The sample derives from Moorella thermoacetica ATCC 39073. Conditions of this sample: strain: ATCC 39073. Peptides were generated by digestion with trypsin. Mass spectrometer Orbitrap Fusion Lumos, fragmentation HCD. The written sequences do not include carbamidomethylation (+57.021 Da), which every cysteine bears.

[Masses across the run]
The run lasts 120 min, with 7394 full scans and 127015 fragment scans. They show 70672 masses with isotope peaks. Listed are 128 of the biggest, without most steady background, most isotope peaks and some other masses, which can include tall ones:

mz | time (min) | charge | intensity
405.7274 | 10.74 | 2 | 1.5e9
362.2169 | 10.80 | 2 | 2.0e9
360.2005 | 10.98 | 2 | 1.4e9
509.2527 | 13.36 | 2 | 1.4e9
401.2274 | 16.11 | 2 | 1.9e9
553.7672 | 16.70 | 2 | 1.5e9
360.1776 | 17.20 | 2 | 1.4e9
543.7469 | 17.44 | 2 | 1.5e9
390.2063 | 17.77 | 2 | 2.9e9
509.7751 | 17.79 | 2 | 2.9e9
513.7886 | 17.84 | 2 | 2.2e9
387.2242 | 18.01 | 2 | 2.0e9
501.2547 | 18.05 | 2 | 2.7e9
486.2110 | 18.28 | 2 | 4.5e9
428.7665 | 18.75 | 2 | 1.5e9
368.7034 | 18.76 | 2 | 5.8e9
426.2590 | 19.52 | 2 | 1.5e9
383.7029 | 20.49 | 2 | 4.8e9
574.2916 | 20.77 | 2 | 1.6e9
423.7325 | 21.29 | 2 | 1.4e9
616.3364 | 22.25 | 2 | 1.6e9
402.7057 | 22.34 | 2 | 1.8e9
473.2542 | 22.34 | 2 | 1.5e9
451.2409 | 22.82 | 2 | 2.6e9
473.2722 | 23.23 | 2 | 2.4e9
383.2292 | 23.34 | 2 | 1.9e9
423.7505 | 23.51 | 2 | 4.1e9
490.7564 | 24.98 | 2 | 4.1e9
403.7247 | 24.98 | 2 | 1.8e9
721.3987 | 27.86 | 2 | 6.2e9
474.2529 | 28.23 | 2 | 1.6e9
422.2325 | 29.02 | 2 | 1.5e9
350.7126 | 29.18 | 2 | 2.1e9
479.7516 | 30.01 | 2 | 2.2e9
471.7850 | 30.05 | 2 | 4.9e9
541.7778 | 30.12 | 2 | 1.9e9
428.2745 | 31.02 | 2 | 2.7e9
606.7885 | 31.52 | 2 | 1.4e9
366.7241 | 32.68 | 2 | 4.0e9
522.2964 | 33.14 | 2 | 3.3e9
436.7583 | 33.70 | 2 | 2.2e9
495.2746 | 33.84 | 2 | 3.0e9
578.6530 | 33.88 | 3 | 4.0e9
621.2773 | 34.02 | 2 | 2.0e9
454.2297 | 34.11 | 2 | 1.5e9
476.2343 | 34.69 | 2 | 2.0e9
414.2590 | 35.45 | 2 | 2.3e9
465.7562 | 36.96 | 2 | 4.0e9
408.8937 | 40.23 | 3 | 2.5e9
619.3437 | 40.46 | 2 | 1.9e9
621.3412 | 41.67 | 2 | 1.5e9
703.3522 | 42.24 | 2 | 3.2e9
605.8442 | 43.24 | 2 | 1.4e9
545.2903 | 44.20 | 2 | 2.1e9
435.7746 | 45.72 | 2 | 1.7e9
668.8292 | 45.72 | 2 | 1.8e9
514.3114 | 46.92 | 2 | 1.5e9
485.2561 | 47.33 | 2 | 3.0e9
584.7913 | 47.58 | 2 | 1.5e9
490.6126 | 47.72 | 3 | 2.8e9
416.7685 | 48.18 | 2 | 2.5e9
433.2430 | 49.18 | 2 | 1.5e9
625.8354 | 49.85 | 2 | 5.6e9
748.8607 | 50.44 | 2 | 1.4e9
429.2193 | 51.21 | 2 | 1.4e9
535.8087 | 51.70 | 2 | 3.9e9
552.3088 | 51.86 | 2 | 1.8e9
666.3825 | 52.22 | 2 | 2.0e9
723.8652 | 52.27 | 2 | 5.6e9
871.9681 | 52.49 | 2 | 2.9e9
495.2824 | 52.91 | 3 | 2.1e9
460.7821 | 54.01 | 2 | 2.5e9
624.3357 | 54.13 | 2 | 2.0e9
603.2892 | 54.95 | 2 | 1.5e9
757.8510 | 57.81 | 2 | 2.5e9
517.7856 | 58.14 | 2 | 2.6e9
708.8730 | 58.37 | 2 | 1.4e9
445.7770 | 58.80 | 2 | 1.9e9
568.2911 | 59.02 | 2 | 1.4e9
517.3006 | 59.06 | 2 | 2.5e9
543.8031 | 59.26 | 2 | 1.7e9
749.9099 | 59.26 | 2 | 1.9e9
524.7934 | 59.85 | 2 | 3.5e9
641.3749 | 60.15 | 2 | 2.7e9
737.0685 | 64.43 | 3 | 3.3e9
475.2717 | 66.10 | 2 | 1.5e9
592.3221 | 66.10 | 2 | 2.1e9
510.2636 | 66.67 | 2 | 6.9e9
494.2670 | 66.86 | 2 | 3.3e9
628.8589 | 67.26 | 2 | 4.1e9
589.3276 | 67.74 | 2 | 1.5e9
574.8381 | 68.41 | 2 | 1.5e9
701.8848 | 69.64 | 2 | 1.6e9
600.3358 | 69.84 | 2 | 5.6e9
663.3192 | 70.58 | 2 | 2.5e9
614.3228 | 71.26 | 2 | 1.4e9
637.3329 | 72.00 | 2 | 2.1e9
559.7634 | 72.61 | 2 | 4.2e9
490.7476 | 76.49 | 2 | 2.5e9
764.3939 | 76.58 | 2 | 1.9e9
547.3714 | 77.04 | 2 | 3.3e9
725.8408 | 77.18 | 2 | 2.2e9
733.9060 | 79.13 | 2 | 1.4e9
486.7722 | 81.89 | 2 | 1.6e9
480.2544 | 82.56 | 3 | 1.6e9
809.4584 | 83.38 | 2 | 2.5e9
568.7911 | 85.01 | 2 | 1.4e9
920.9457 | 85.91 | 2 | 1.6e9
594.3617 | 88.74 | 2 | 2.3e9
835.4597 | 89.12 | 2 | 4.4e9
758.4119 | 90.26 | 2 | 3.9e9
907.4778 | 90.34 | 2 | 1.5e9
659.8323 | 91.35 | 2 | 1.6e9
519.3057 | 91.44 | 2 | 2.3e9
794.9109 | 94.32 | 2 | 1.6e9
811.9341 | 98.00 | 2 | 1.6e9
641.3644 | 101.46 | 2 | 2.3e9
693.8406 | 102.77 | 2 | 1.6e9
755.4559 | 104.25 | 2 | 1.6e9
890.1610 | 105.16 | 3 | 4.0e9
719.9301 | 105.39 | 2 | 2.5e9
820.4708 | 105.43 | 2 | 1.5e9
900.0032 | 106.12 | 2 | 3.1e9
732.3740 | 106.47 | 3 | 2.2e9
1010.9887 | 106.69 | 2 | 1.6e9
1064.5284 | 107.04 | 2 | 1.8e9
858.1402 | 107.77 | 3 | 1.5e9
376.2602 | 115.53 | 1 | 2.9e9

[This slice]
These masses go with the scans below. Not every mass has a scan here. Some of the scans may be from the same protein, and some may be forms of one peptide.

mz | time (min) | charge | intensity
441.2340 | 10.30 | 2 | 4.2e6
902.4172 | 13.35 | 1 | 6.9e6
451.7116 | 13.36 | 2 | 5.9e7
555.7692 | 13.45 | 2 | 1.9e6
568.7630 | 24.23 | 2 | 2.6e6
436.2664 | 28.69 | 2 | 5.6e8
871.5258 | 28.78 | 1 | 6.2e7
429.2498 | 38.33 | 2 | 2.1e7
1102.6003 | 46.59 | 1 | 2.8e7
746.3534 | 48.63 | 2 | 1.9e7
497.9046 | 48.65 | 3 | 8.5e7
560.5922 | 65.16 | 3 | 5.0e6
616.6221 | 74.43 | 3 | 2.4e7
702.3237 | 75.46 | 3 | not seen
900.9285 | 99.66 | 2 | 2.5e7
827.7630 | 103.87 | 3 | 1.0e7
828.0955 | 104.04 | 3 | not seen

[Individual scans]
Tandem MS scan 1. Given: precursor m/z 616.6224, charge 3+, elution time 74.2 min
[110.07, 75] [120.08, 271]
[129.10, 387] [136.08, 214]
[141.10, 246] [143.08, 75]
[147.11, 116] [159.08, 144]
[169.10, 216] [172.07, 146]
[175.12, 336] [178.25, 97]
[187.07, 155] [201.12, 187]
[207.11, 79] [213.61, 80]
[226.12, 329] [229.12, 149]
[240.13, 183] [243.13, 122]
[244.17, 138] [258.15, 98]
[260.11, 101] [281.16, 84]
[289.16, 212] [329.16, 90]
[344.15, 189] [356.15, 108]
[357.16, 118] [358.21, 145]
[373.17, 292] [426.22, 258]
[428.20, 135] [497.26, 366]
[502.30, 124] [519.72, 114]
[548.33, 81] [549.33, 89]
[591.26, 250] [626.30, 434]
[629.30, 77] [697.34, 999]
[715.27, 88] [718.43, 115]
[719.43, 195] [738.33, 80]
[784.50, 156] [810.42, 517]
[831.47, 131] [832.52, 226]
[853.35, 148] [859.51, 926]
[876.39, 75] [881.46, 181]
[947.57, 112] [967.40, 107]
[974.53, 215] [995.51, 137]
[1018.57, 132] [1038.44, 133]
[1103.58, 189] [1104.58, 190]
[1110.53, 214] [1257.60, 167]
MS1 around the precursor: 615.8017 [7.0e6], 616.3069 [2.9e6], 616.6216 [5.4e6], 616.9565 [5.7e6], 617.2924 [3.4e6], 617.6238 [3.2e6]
Best hit: PAGMAYFDNALAEAHGGR
Confidence: high, 99%
Other contenders: none
Source protein: 2-hydroxyglutaryl-CoA dehydratase, D-component (Moth_1418, Q2RIK8)
Ion assignments: 110.07 (immonium H) | 120.08 (immonium F) | 136.08 (immonium Y) | 141.10 (a2+) | 169.10 (b2+) | 175.12 (y1+) | 213.61 (y4++) | 226.12 (b3+) | 260.11 (internal-AGM) | 289.16 (y3+) | 329.16 (a4+) | 357.16 (b4+) | 426.22 (y4+) | 428.20 (b5+) | 497.26 (y5+) | 591.26 (b6+) | 626.30 (y6+) | 629.30 (y12++) | 697.34 (y7+) | 738.33 (b7+) | 810.42 (y8+) | 853.35 (b8+) | 881.46 (y9+) | 967.40 (b9+) | 995.51 (y10+) | 1038.44 (b10+) | 1110.53 (y11+) | 1257.60 (y12+)

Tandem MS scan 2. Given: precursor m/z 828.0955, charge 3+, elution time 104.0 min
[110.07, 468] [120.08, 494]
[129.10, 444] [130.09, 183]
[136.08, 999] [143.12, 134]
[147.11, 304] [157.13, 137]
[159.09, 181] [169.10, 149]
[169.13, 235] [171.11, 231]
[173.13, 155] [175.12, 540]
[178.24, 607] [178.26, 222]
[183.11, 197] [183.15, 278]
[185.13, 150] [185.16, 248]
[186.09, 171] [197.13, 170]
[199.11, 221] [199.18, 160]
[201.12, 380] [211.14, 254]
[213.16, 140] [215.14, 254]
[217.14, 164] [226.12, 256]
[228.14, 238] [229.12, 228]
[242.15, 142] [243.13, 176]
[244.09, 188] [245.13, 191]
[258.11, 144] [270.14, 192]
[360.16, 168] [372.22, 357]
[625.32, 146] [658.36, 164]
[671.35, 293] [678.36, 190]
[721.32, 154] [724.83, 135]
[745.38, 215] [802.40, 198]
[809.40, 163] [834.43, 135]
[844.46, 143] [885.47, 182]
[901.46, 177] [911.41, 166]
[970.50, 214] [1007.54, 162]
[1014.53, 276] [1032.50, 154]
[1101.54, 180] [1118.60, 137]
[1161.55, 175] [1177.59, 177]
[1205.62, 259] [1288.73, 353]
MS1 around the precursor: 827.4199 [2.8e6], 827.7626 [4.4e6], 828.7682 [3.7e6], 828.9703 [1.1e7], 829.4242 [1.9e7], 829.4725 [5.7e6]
Best hit: KTWEILNEYVPTYVMELPQK as its M+1 isotope
Confidence: fairly high, 90%
Other contenders: none
Source protein: 2-hydroxyglutaryl-CoA dehydratase, D-component (Moth_1418, Q2RIK8)
Ion assignments: 129.10 (y1-H2O+) | 130.09 (y1-NH3+) | 136.08 (immonium Y) | 147.11 (y1+) | 159.09 (immonium W) | 360.16 (internal-VME) | 372.22 (y3+) | 658.36 (b5+) | 678.36 (b11-H2O++) | 721.32 (internal-PTYVME) | 745.38 (y6+) | 844.46 (y7+) | 885.47 (b7+) | 1014.53 (b8+) | 1177.59 (b9+) | 1205.62 (y10+)

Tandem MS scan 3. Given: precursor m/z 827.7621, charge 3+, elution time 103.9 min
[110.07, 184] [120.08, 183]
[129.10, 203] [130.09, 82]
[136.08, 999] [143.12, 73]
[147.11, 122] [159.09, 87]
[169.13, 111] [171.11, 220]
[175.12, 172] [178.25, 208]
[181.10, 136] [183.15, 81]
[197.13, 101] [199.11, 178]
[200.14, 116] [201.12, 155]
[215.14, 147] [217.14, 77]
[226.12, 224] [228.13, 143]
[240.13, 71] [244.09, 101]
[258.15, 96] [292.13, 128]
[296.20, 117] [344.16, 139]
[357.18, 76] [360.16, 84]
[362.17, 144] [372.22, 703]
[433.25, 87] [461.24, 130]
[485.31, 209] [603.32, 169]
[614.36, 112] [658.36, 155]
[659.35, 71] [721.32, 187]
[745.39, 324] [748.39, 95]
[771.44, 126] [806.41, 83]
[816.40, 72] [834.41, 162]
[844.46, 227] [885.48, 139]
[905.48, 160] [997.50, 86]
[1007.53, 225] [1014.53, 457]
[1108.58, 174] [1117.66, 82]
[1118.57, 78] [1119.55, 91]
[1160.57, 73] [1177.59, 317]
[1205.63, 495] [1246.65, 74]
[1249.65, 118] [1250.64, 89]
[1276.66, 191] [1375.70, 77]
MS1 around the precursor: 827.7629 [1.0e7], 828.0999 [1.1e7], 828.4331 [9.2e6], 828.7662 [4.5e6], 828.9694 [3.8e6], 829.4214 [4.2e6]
Best hit: KTWEILNEYVPTYVMELPQK
Confidence: high, 99%
Other contenders: none
Source protein: 2-hydroxyglutaryl-CoA dehydratase, D-component (Moth_1418, Q2RIK8)
Ion assignments: 129.10 (y1-H2O+) | 130.09 (y1-NH3+) | 136.08 (immonium Y) | 147.11 (y1+) | 159.09 (immonium W) | 169.13 (internal-VP-CO) | 171.11 (internal-PT-CO) | 181.10 (internal-PT-H2O) | 197.13 (internal-VP) | 199.11 (internal-PT) | 200.14 (internal-LN-CO) | 226.12 (internal-PQ) | 228.13 (internal-LN) | 244.09 (internal-NE) | 258.15 (y2-NH3+) | 344.16 (internal-PTY-H2O) | 357.18 (internal-LNE) | 360.16 (internal-VME) | 362.17 (internal-PTY) | 372.22 (y3+) | 461.24 (internal-YVPT) | 485.31 (y4+) | 603.32 (y10++) | 614.36 (y5+) | 658.36 (b5+) | 745.39 (y6+) | 771.44 (b6+) | 844.46 (y7+) | 885.48 (b7+) | 997.50 (b8-NH3+) | 1007.53 (y8+) | 1014.53 (b8+) | 1108.58 (y9+) | 1160.57 (b9-NH3+) | 1177.59 (b9+) | 1205.63 (y10+) | 1276.66 (b10+)

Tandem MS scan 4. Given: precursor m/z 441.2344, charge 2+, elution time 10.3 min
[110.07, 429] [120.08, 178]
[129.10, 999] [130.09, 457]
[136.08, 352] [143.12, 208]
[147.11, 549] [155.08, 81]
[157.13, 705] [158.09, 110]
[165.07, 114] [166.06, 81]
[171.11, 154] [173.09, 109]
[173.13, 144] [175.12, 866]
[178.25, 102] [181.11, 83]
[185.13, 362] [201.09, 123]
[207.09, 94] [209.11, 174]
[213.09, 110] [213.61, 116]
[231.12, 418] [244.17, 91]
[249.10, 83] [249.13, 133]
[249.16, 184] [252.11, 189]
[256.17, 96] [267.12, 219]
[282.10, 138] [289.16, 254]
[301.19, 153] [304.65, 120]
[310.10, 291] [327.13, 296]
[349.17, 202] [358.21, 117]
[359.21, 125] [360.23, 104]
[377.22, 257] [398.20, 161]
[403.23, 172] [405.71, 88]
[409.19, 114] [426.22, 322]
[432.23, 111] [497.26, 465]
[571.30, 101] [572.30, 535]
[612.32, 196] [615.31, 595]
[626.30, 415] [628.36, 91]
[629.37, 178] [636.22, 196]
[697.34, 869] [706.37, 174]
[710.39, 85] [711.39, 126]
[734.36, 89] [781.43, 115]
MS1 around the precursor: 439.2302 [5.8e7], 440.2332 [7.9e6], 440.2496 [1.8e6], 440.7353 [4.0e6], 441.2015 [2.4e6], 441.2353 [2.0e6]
Compared with scan 1, the neutral mass is about 966.39 Da lighter. Shared peaks include scan 1's y1+, y3+, y4+, y4++, y5+, y6+ and y7+.
Best hit: ALAEAHGGR
Confidence: high, 99%
Other contenders: none
Source protein: 2-hydroxyglutaryl-CoA dehydratase, D-component (Moth_1418, Q2RIK8)
Ion assignments: 110.07 (immonium H) | 157.13 (a2+) | 158.09 (y1-NH3+) | 175.12 (y1+) | 185.13 (b2+) | 213.61 (y4++) | 249.13 (y5++) | 252.11 (internal-HGG) | 256.17 (b3+) | 289.16 (y3+) | 304.65 (y6-H2O++) | 349.17 (y7++) | 405.71 (y8++) | 409.19 (internal-AEAH) | 426.22 (y4+) | 432.23 (precursor-H2O++) | 497.26 (y5+) | 626.30 (y6+) | 697.34 (y7+)

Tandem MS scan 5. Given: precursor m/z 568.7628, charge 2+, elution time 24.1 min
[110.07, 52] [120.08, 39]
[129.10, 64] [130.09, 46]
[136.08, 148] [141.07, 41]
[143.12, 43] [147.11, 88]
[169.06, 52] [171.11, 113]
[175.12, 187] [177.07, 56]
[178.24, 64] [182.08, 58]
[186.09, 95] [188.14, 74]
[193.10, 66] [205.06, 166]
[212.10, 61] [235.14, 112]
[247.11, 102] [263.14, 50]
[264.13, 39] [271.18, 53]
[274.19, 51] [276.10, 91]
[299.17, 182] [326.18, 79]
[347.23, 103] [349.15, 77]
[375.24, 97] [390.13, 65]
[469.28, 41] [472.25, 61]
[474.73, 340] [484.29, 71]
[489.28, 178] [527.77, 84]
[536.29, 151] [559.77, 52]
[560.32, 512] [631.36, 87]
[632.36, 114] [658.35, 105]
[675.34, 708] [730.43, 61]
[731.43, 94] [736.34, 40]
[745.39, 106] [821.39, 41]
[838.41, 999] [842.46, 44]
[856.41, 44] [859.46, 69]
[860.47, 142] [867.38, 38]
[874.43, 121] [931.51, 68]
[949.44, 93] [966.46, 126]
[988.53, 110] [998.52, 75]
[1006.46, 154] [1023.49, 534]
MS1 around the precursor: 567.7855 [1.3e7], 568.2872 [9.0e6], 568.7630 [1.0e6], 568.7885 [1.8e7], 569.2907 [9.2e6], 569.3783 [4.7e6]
Best hit: QENRPAGMAY
Confidence: very low, 30%
Other contenders: none
Source protein: 2-hydroxyglutaryl-CoA dehydratase, D-component (Moth_1418, Q2RIK8), if the peptide is right
Ion assignments: 136.08 (immonium Y) | 182.08 (y1+) | 736.34 (b7-NH3+) | 867.38 (b8-NH3+)

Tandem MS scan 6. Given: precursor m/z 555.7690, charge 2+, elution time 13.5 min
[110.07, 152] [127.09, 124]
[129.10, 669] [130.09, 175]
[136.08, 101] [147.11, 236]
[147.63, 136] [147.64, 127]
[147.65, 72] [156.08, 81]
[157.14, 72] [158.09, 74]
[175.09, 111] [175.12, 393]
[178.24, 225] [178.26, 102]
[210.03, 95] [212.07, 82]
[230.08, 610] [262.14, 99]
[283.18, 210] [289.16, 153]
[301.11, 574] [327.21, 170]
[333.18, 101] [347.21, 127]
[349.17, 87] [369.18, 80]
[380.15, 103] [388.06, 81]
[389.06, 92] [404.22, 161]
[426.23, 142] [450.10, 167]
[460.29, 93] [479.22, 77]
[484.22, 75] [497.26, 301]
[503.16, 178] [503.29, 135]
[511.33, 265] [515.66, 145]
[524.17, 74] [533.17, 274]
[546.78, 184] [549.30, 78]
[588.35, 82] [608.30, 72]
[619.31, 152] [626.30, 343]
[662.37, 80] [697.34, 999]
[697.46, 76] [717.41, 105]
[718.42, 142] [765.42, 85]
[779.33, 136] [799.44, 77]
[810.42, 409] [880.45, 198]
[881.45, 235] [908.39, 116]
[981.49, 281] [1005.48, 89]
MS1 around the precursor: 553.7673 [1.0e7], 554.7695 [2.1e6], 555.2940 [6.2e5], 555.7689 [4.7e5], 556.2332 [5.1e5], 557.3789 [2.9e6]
Compared with scan 4, this peptide measures about 229.07 Da heavier. Recurring here: scan 4's y1+, y3+, y4+, y5+, y6+, y7+ and y7++.
Best hit: DNALAEAHGGR
Confidence: high, 99%
Other contenders: none
Source protein: 2-hydroxyglutaryl-CoA dehydratase, D-component (Moth_1418, Q2RIK8)
Ion assignments: 110.07 (immonium H) | 158.09 (y1-NH3+) | 175.12 (y1+) | 212.07 (b2-H2O+) | 230.08 (b2+) | 289.16 (y3+) | 301.11 (b3+) | 349.17 (y7++) | 426.23 (y4+) | 497.26 (y5+) | 608.30 (y6-H2O+) | 626.30 (y6+) | 697.34 (y7+) | 810.42 (y8+) | 881.45 (y9+)

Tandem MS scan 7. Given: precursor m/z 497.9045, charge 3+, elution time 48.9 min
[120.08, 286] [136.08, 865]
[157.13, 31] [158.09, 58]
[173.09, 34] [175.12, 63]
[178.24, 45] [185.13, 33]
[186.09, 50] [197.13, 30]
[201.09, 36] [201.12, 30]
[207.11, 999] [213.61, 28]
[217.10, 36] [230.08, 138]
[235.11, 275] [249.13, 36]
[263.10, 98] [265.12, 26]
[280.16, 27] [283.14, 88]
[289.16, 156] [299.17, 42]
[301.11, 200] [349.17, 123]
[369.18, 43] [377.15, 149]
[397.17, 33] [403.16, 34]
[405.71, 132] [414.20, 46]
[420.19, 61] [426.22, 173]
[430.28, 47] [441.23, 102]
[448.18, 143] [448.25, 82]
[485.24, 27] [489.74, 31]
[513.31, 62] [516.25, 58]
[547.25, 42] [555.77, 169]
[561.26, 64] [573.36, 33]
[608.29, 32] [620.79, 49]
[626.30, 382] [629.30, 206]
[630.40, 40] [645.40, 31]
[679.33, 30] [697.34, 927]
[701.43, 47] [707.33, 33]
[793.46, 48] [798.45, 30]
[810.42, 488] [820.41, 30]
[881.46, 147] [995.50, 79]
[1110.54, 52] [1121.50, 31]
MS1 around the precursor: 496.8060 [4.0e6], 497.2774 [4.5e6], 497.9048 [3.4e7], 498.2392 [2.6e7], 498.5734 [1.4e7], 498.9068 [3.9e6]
Against scan 1, the neutral mass is about 356.15 Da lighter. Recurring here: that scan's y4++, y6+, y7+, y8+, y9+, y10+, y11+ and y12++. Shifted by that mass: scan 1's b6+ to 235.11 (b2+ here).
Best hit: AYFDNALAEAHGGR
Confidence: high, 99%
Other contenders: none
Source protein: 2-hydroxyglutaryl-CoA dehydratase, D-component (Moth_1418, Q2RIK8)
Ion assignments: 120.08 (immonium F) | 136.08 (immonium Y) | 157.13 (internal-AL-CO) | 158.09 (y1-NH3+) | 173.09 (internal-AE-CO) | 175.12 (y1+) | 185.13 (internal-AL) | 186.09 (internal-NA) | 201.09 (internal-AE) | 207.11 (a2+) | 213.61 (y4++) | 217.10 (b2-H2O+) | 230.08 (internal-DN) | 235.11 (b2+) | 249.13 (y5++) | 263.10 (internal-FD) | 289.16 (y3+) | 299.17 (internal-NAL) | 301.11 (internal-DNA) | 349.17 (y7++) | 377.15 (internal-FDN) | 405.71 (y8++) | 414.20 (internal-DNAL) | 426.22 (y4+) | 441.23 (y9++) | 448.18 (internal-FDNA) | 489.74 (y10-NH3++) | 547.25 (y11-NH3++) | 555.77 (y11++) | 608.29 (y6-H2O+) | 620.79 (y12-NH3++) | 626.30 (y6+) | 629.30 (y12++) | 679.33 (y7-H2O+) | 697.34 (y7+) | 810.42 (y8+) | 881.46 (y9+) | 995.50 (y10+) | 1110.54 (y11+)

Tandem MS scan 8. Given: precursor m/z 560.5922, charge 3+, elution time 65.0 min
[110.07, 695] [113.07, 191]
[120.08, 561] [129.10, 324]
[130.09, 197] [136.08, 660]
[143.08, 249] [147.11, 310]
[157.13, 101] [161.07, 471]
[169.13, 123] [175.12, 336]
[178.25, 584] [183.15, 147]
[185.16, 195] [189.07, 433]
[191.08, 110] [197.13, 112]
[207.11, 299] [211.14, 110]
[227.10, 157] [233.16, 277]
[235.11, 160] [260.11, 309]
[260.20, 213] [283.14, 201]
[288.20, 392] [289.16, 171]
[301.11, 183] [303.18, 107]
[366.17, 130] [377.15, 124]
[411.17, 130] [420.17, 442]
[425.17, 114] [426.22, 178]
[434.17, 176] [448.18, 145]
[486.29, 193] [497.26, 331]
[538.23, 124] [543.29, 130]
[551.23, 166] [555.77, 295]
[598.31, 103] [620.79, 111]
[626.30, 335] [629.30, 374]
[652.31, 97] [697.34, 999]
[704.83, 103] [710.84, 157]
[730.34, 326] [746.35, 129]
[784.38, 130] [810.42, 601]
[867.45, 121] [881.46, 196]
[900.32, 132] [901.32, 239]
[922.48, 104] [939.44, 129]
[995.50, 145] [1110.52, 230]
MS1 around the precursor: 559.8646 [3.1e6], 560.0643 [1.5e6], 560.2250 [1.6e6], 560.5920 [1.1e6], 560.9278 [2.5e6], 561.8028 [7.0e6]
Compared with scan 1, this peptide measures about 168.09 Da lighter. The peaks in common include that scan's y5+, y6+, y7+, y8+, y9+, y10+, y11+ and y12++. Moved by the same mass: scan 1's b4+ to 189.07 (b2+ here), b5+ to 260.11 (b3+ here).
Best hit: GMAYFDNALAEAHGGR
Confidence: high, 99%
Other contenders: none
Source protein: 2-hydroxyglutaryl-CoA dehydratase, D-component (Moth_1418, Q2RIK8)
Ion assignments: 110.07 (immonium H) | 120.08 (immonium F) | 136.08 (immonium Y) | 161.07 (a2+) | 175.12 (y1+) | 189.07 (b2+) | 207.11 (internal-AY-CO) | 235.11 (internal-AY) | 260.11 (b3+) | 289.16 (y3+) | 301.11 (internal-DNA) | 377.15 (internal-FDN) | 426.22 (y4+) | 448.18 (internal-FDNA) | 497.26 (y5+) | 555.77 (y11++) | 620.79 (y12-NH3++) | 626.30 (y6+) | 629.30 (y12++) | 697.34 (y7+) | 710.84 (y13++) | 746.35 (y14++) | 810.42 (y8+) | 881.46 (y9+) | 995.50 (y10+) | 1110.52 (y11+)

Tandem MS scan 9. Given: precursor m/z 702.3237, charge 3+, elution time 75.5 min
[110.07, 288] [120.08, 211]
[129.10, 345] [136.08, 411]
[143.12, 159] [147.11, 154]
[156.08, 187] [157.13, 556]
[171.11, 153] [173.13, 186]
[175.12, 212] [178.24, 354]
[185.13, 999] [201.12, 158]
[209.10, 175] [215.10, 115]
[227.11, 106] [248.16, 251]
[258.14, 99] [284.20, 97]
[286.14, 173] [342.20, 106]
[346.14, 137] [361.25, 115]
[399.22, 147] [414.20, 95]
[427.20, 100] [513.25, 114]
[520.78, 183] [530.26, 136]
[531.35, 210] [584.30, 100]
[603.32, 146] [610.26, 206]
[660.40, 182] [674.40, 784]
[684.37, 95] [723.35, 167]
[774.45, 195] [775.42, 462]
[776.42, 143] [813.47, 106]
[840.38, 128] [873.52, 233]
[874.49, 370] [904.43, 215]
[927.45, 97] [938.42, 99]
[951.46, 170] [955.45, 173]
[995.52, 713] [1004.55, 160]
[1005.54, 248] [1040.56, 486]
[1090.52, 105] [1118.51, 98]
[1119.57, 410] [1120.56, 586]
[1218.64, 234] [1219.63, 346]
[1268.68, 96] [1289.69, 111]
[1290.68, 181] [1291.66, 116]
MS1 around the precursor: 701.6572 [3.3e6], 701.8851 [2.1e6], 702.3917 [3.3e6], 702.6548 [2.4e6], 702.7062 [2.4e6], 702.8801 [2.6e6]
Best hit: QENRPAGMAYFDNALAEAH
Confidence: fairly high, 85%
Other contenders: none
Source protein: 2-hydroxyglutaryl-CoA dehydratase, D-component (Moth_1418, Q2RIK8)
Ion assignments: 110.07 (immonium H) | 120.08 (immonium F) | 136.08 (immonium Y) | 156.08 (y1+) | 209.10 (y2-H2O+) | 227.11 (y2+) | 427.20 (y4+) | 840.38 (y8+) | 927.45 (a9+) | 938.42 (b9-NH3+) | 955.45 (b9+) | 1090.52 (a10+) | 1118.51 (b10+)

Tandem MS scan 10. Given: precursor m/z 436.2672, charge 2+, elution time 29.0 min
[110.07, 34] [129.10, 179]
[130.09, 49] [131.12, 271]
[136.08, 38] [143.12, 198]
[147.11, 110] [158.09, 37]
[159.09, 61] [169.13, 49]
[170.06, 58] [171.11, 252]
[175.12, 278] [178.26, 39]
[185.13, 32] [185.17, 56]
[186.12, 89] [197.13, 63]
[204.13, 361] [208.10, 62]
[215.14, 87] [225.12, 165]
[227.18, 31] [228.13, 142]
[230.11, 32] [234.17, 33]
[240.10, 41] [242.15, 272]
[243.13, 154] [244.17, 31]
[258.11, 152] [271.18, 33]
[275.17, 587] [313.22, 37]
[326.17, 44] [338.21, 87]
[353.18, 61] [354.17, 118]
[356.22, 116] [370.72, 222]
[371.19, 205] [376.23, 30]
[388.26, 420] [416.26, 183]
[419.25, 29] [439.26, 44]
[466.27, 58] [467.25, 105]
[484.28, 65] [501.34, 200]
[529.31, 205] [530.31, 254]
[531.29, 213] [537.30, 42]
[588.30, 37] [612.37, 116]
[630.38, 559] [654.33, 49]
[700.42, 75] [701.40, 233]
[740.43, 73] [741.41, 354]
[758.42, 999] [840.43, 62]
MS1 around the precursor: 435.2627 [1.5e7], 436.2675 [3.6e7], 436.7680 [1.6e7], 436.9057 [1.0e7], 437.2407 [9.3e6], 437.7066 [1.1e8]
Best hit: IQEILAGK
Confidence: high, 99%
Other contenders: none
Source protein: 2-hydroxyglutaryl-CoA dehydratase, D-component (Moth_1418, Q2RIK8)
Ion assignments: 129.10 (y1-H2O+) | 130.09 (y1-NH3+) | 147.11 (y1+) | 185.13 (internal-LA) | 186.12 (y2-H2O+) | 204.13 (y2+) | 215.14 (internal-EI-CO) | 225.12 (b2-NH3+) | 227.18 (internal-IL) | 230.11 (internal-QE-CO) | 240.10 (internal-QE-H2O) | 242.15 (b2+) | 243.13 (internal-EI) | 258.11 (internal-QE) | 275.17 (y3+) | 338.21 (internal-EIL-H2O) | 353.18 (b3-H2O+) | 354.17 (b3-NH3+) | 356.22 (internal-EIL) | 370.72 (y7-H2O++) | 371.19 (b3+) | 388.26 (y4+) | 466.27 (b4-H2O+) | 467.25 (b4-NH3+) | 484.28 (b4+) | 501.34 (y5+) | 612.37 (y6-H2O+) | 630.38 (y6+) | 740.43 (y7-H2O+) | 741.41 (y7-NH3+)
Another precursor seems to contribute: IGAVDQLR (2+), giving 171.11 (b2+) | 175.12 (y1+) | 416.26 (y3+) | 531.29 (y4+) | 701.40 (y6+) | 758.42 (y7+)

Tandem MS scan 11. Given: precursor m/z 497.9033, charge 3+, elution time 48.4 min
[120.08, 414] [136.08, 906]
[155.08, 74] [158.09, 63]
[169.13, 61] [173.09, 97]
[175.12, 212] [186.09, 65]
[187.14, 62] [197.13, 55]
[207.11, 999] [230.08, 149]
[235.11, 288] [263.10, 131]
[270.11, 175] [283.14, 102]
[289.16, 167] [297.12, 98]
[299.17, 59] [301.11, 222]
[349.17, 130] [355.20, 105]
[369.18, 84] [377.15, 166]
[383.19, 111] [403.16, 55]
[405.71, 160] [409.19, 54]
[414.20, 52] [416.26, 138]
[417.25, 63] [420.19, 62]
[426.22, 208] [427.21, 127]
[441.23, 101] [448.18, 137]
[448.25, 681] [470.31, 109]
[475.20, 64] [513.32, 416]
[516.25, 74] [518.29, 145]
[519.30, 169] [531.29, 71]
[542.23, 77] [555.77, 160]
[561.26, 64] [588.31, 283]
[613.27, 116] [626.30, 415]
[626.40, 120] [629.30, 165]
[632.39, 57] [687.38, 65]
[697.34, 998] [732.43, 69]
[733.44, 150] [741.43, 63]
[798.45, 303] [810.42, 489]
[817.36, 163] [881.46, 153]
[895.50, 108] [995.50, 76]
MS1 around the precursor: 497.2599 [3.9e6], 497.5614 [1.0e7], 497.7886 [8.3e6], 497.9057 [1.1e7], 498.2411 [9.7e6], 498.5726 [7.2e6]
Same precursor as scan 7 and at about the same time. Shared peaks include scan 7's y7++, y8+, y8++, y9+, y9++, y10+, y11++ and y12++.
Best hit: AYFDNALAEAHGGR
Confidence: high, 99%
Other contenders: none
Source protein: 2-hydroxyglutaryl-CoA dehydratase, D-component (Moth_1418, Q2RIK8)
Ion assignments: 120.08 (immonium F) | 136.08 (immonium Y) | 158.09 (y1-NH3+) | 175.12 (y1+) | 186.09 (internal-NA) | 207.11 (a2+) | 230.08 (internal-DN) | 235.11 (b2+) | 263.10 (internal-FD) | 289.16 (y3+) | 299.17 (internal-NAL) | 301.11 (internal-DNA) | 349.17 (y7++) | 377.15 (internal-FDN) | 405.71 (y8++) | 409.19 (internal-AEAH) | 414.20 (internal-DNAL) | 426.22 (y4+) | 441.23 (y9++) | 448.18 (internal-FDNA) | 555.77 (y11++) | 626.30 (y6+) | 629.30 (y12++) | 697.34 (y7+) | 810.42 (y8+) | 881.46 (y9+) | 995.50 (y10+)

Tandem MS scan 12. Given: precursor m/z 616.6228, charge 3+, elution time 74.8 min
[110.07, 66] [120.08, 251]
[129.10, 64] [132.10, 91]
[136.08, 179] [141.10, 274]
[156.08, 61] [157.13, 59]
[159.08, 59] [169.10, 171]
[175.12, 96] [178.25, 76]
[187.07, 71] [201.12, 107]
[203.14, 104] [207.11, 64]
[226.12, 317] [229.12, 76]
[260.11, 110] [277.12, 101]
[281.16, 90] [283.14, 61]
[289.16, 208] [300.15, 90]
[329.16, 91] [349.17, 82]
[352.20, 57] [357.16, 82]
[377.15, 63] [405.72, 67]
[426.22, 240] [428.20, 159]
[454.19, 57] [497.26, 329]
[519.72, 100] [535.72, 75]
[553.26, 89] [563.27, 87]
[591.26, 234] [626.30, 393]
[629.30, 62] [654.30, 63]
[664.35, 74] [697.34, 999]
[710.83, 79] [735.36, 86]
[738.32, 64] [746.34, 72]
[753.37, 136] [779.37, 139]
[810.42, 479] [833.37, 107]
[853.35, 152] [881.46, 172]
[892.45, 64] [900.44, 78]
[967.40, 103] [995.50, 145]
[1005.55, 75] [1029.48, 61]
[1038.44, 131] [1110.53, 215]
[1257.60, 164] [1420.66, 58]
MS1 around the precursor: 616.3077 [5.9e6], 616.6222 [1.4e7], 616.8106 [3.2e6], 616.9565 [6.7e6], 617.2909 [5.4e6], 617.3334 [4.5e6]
The same precursor as scan 1. Shared peaks include scan 1's y6+, y7+, y8+, y9+, y10+, y11+, y12+ and y12++.
Best hit: PAGMAYFDNALAEAHGGR
Confidence: high, 99%
Other contenders: none
Source protein: 2-hydroxyglutaryl-CoA dehydratase, D-component (Moth_1418, Q2RIK8)
Ion assignments: 110.07 (immonium H) | 120.08 (immonium F) | 136.08 (immonium Y) | 141.10 (a2+) | 169.10 (b2+) | 175.12 (y1+) | 226.12 (b3+) | 260.11 (internal-AGM) | 289.16 (y3+) | 329.16 (a4+) | 349.17 (y7++) | 357.16 (b4+) | 377.15 (internal-FDN) | 405.72 (y8++) | 426.22 (y4+) | 428.20 (b5+) | 497.26 (y5+) | 563.27 (a6+) | 591.26 (b6+) | 626.30 (y6+) | 629.30 (y12++) | 697.34 (y7+) | 710.83 (y13++) | 738.32 (b7+) | 810.42 (y8+) | 853.35 (b8+) | 881.46 (y9+) | 967.40 (b9+) | 995.50 (y10+) | 1038.44 (b10+) | 1110.53 (y11+) | 1257.60 (y12+) | 1420.66 (y13+)

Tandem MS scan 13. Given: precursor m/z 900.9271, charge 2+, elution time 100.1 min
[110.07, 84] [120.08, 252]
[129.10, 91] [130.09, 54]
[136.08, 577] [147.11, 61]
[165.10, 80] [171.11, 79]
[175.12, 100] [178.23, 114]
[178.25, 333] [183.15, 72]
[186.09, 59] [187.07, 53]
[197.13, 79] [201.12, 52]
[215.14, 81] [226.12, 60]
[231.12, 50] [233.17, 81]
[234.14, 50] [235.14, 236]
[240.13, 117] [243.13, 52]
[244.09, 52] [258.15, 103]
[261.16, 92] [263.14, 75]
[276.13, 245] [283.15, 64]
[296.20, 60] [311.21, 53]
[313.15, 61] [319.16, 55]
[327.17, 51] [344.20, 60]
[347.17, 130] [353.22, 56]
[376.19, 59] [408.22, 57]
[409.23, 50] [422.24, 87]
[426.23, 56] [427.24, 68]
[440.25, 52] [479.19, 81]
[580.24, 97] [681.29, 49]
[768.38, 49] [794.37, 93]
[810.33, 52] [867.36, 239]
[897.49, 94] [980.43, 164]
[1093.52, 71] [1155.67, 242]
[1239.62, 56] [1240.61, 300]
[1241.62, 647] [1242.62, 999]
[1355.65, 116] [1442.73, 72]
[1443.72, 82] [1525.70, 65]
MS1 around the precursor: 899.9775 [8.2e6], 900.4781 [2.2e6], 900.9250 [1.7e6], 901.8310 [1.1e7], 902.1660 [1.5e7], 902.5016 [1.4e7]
Best hit: FQAVDFLIGETTCDGK
Confidence: high, 99%
Other contenders: none
Source protein: 2-hydroxyglutaryl-CoA dehydratase, D-component (Moth_1418, Q2RIK8)
Ion assignments: 120.08 (immonium F) | 129.10 (y1-H2O+) | 130.09 (y1-NH3+) | 147.11 (y1+) | 276.13 (b2+) | 319.16 (y3+) | 347.17 (b3+) | 376.19 (internal-DFL) | 479.19 (y4+) | 580.24 (y5+) | 681.29 (y6+) | 810.33 (y7+) | 867.36 (y8+) | 980.43 (y9+) | 1093.52 (y10+) | 1525.70 (y14+)

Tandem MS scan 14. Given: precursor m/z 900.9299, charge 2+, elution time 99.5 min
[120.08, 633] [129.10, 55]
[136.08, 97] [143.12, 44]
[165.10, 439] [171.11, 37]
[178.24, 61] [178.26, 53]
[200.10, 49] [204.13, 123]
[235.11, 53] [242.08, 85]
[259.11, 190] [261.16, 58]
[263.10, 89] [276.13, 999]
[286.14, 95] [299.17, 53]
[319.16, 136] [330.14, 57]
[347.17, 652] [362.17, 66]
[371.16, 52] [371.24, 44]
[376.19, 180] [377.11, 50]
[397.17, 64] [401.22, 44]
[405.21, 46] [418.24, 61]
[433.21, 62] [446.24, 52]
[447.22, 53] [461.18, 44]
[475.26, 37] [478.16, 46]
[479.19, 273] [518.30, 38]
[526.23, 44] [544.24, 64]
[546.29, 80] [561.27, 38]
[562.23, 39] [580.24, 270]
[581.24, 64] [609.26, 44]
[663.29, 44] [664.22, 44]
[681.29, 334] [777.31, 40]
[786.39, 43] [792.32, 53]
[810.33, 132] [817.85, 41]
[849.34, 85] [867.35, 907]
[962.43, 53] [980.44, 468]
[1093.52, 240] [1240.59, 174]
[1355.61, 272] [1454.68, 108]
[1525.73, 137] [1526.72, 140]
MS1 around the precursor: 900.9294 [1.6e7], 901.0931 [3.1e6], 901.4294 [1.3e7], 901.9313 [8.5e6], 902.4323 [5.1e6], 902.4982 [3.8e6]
Same precursor as scan 13. Shared peaks include that scan's y4+, y5+, y6+, y7+, y8+, y9+, y10+ and y14+.
Best hit: FQAVDFLIGETTCDGK
Confidence: high, 99%
Other contenders: none
Source protein: 2-hydroxyglutaryl-CoA dehydratase, D-component (Moth_1418, Q2RIK8)
Ion assignments: 120.08 (immonium F) | 129.10 (y1-H2O+) | 143.12 (internal-AV-CO) | 171.11 (internal-AV) | 200.10 (internal-QA) | 204.13 (y2+) | 235.11 (internal-DF-CO) | 259.11 (b2-NH3+) | 261.16 (internal-FL) | 263.10 (internal-DF) | 276.13 (b2+) | 286.14 (internal-AVD) | 299.17 (internal-QAV) | 319.16 (y3+) | 330.14 (b3-NH3+) | 347.17 (b3+) | 362.17 (internal-VDF) | 376.19 (internal-DFL) | 377.11 (internal-TCD) | 418.24 (a4+) | 433.21 (internal-AVDF) | 446.24 (b4+) | 461.18 (y4-H2O+) | 475.26 (internal-VDFL) | 478.16 (internal-TTCD) | 479.19 (y4+) | 544.24 (b5-NH3+) | 561.27 (b5+) | 562.23 (y5-H2O+) | 580.24 (y5+) | 681.29 (y6+) | 792.32 (y7-H2O+) | 810.33 (y7+) | 849.34 (y8-H2O+) | 867.35 (y8+) | 962.43 (y9-H2O+) | 980.44 (y9+) | 1093.52 (y10+) | 1240.59 (y11+) | 1355.61 (y12+) | 1454.68 (y13+) | 1525.73 (y14+) | 1526.72 (y14+ M+1)

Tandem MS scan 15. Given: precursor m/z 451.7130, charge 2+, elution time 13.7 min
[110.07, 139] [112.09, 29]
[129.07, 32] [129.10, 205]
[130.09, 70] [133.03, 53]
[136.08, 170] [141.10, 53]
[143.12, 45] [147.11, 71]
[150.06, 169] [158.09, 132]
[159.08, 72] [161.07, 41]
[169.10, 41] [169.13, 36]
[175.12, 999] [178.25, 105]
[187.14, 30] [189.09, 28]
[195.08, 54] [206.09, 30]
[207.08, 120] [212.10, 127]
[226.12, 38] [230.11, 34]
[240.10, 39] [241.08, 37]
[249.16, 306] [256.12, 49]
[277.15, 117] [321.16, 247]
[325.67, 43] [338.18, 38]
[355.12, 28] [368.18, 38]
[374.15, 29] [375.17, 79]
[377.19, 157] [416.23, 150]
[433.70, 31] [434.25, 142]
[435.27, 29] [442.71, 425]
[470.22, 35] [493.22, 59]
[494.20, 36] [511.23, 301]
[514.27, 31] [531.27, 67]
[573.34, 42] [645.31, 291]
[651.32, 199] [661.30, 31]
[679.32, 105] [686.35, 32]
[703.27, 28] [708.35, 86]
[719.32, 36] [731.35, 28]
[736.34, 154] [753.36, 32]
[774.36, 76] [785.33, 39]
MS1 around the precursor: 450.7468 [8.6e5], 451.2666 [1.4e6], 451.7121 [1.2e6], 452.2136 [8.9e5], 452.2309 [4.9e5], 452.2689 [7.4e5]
Best hit: QENRPAGM
Confidence: high, 99%
Other contenders: none
Source protein: 2-hydroxyglutaryl-CoA dehydratase, D-component (Moth_1418, Q2RIK8)
Ion assignments: 112.09 (immonium R-NH3) | 150.06 (y1+) | 207.08 (y2+) | 226.12 (internal-PAG) | 230.11 (a2+) | 240.10 (b2-H2O+) | 241.08 (b2-NH3+) | 256.12 (b4-NH3++) | 355.12 (b3-NH3+) | 368.18 (b7-H2O++) | 375.17 (y4+) | 377.19 (b7++) | 442.71 (precursor-H2O++) | 511.23 (b4-NH3+) | 531.27 (y5+) | 645.31 (y6+) | 679.32 (b6-NH3+) | 736.34 (b7-NH3+) | 753.36 (b7+) | 774.36 (y7+)

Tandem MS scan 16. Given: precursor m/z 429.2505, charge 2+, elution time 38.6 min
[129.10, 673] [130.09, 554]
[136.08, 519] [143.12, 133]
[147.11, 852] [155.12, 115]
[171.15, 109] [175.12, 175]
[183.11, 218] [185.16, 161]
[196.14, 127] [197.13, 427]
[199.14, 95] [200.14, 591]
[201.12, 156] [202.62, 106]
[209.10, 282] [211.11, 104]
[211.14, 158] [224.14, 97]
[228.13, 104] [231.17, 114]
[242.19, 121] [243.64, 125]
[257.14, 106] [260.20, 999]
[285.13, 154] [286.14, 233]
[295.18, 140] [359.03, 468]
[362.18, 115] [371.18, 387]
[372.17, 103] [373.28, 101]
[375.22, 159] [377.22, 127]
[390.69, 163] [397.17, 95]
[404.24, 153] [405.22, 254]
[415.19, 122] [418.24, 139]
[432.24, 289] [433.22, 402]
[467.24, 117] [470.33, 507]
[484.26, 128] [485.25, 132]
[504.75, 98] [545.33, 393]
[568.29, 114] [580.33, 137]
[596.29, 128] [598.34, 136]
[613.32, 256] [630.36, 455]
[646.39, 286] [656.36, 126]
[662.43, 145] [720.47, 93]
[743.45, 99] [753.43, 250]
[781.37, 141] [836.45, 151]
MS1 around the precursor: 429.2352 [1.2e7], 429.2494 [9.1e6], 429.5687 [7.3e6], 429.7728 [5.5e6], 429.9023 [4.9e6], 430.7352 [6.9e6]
Best hit: NLCPLIK
Confidence: high, 99%
Other contenders: none
Source protein: 2-hydroxyglutaryl-CoA dehydratase, D-component (Moth_1418, Q2RIK8)
Ion assignments: 129.10 (y1-H2O+) | 130.09 (y1-NH3+) | 147.11 (y1+) | 200.14 (a2+) | 211.11 (b2-NH3+) | 228.13 (b2+) | 242.19 (y2-H2O+) | 260.20 (y2+) | 371.18 (internal-LCP) | 373.28 (y3+) | 470.33 (y4+) | 484.26 (internal-LCPL) | 630.36 (y5+) | 743.45 (y6+)

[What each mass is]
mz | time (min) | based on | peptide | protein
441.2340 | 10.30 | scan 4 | ALAEAHGGR | 2-hydroxyglutaryl-CoA dehydratase, D-component (Q2RIK8)
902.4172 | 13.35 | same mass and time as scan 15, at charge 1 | QENRPAGM | 2-hydroxyglutaryl-CoA dehydratase, D-component (Q2RIK8)
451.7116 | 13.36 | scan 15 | QENRPAGM | 2-hydroxyglutaryl-CoA dehydratase, D-component (Q2RIK8)
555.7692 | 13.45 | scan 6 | DNALAEAHGGR | 2-hydroxyglutaryl-CoA dehydratase, D-component (Q2RIK8)
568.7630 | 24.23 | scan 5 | QENRPAGMAY (only a guess) | 2-hydroxyglutaryl-CoA dehydratase, D-component (Q2RIK8), if the peptide is right
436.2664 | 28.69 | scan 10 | IQEILAGK | 2-hydroxyglutaryl-CoA dehydratase, D-component (Q2RIK8)
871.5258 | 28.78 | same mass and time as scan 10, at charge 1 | IQEILAGK | 2-hydroxyglutaryl-CoA dehydratase, D-component (Q2RIK8)
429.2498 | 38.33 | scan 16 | NLCPLIK | 2-hydroxyglutaryl-CoA dehydratase, D-component (Q2RIK8)
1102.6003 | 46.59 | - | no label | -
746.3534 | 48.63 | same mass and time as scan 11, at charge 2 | AYFDNALAEAHGGR | 2-hydroxyglutaryl-CoA dehydratase, D-component (Q2RIK8)
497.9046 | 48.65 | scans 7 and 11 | AYFDNALAEAHGGR | 2-hydroxyglutaryl-CoA dehydratase, D-component (Q2RIK8)
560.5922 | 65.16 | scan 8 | GMAYFDNALAEAHGGR | 2-hydroxyglutaryl-CoA dehydratase, D-component (Q2RIK8)
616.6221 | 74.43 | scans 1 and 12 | PAGMAYFDNALAEAHGGR | 2-hydroxyglutaryl-CoA dehydratase, D-component (Q2RIK8)
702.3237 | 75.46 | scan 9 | QENRPAGMAYFDNALAEAH | 2-hydroxyglutaryl-CoA dehydratase, D-component (Q2RIK8)
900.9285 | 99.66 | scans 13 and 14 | FQAVDFLIGETTCDGK | 2-hydroxyglutaryl-CoA dehydratase, D-component (Q2RIK8)
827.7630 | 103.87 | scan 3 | KTWEILNEYVPTYVMELPQK | 2-hydroxyglutaryl-CoA dehydratase, D-component (Q2RIK8)
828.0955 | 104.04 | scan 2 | KTWEILNEYVPTYVMELPQK as its M+1 isotope | 2-hydroxyglutaryl-CoA dehydratase, D-component (Q2RIK8)

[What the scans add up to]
- Scans 1, 2, 3, 4, 6, 7, 8, 9, 10, 11, 12, 13, 14, 15 and 16: 11 peptides of 2-hydroxyglutaryl-CoA dehydratase, D-component (Moth_1418, Q2RIK8). These scans cover residues 48-77, 124-130, 144-159 and 161-180 of its 436 residues. Scan 5 may belong here too.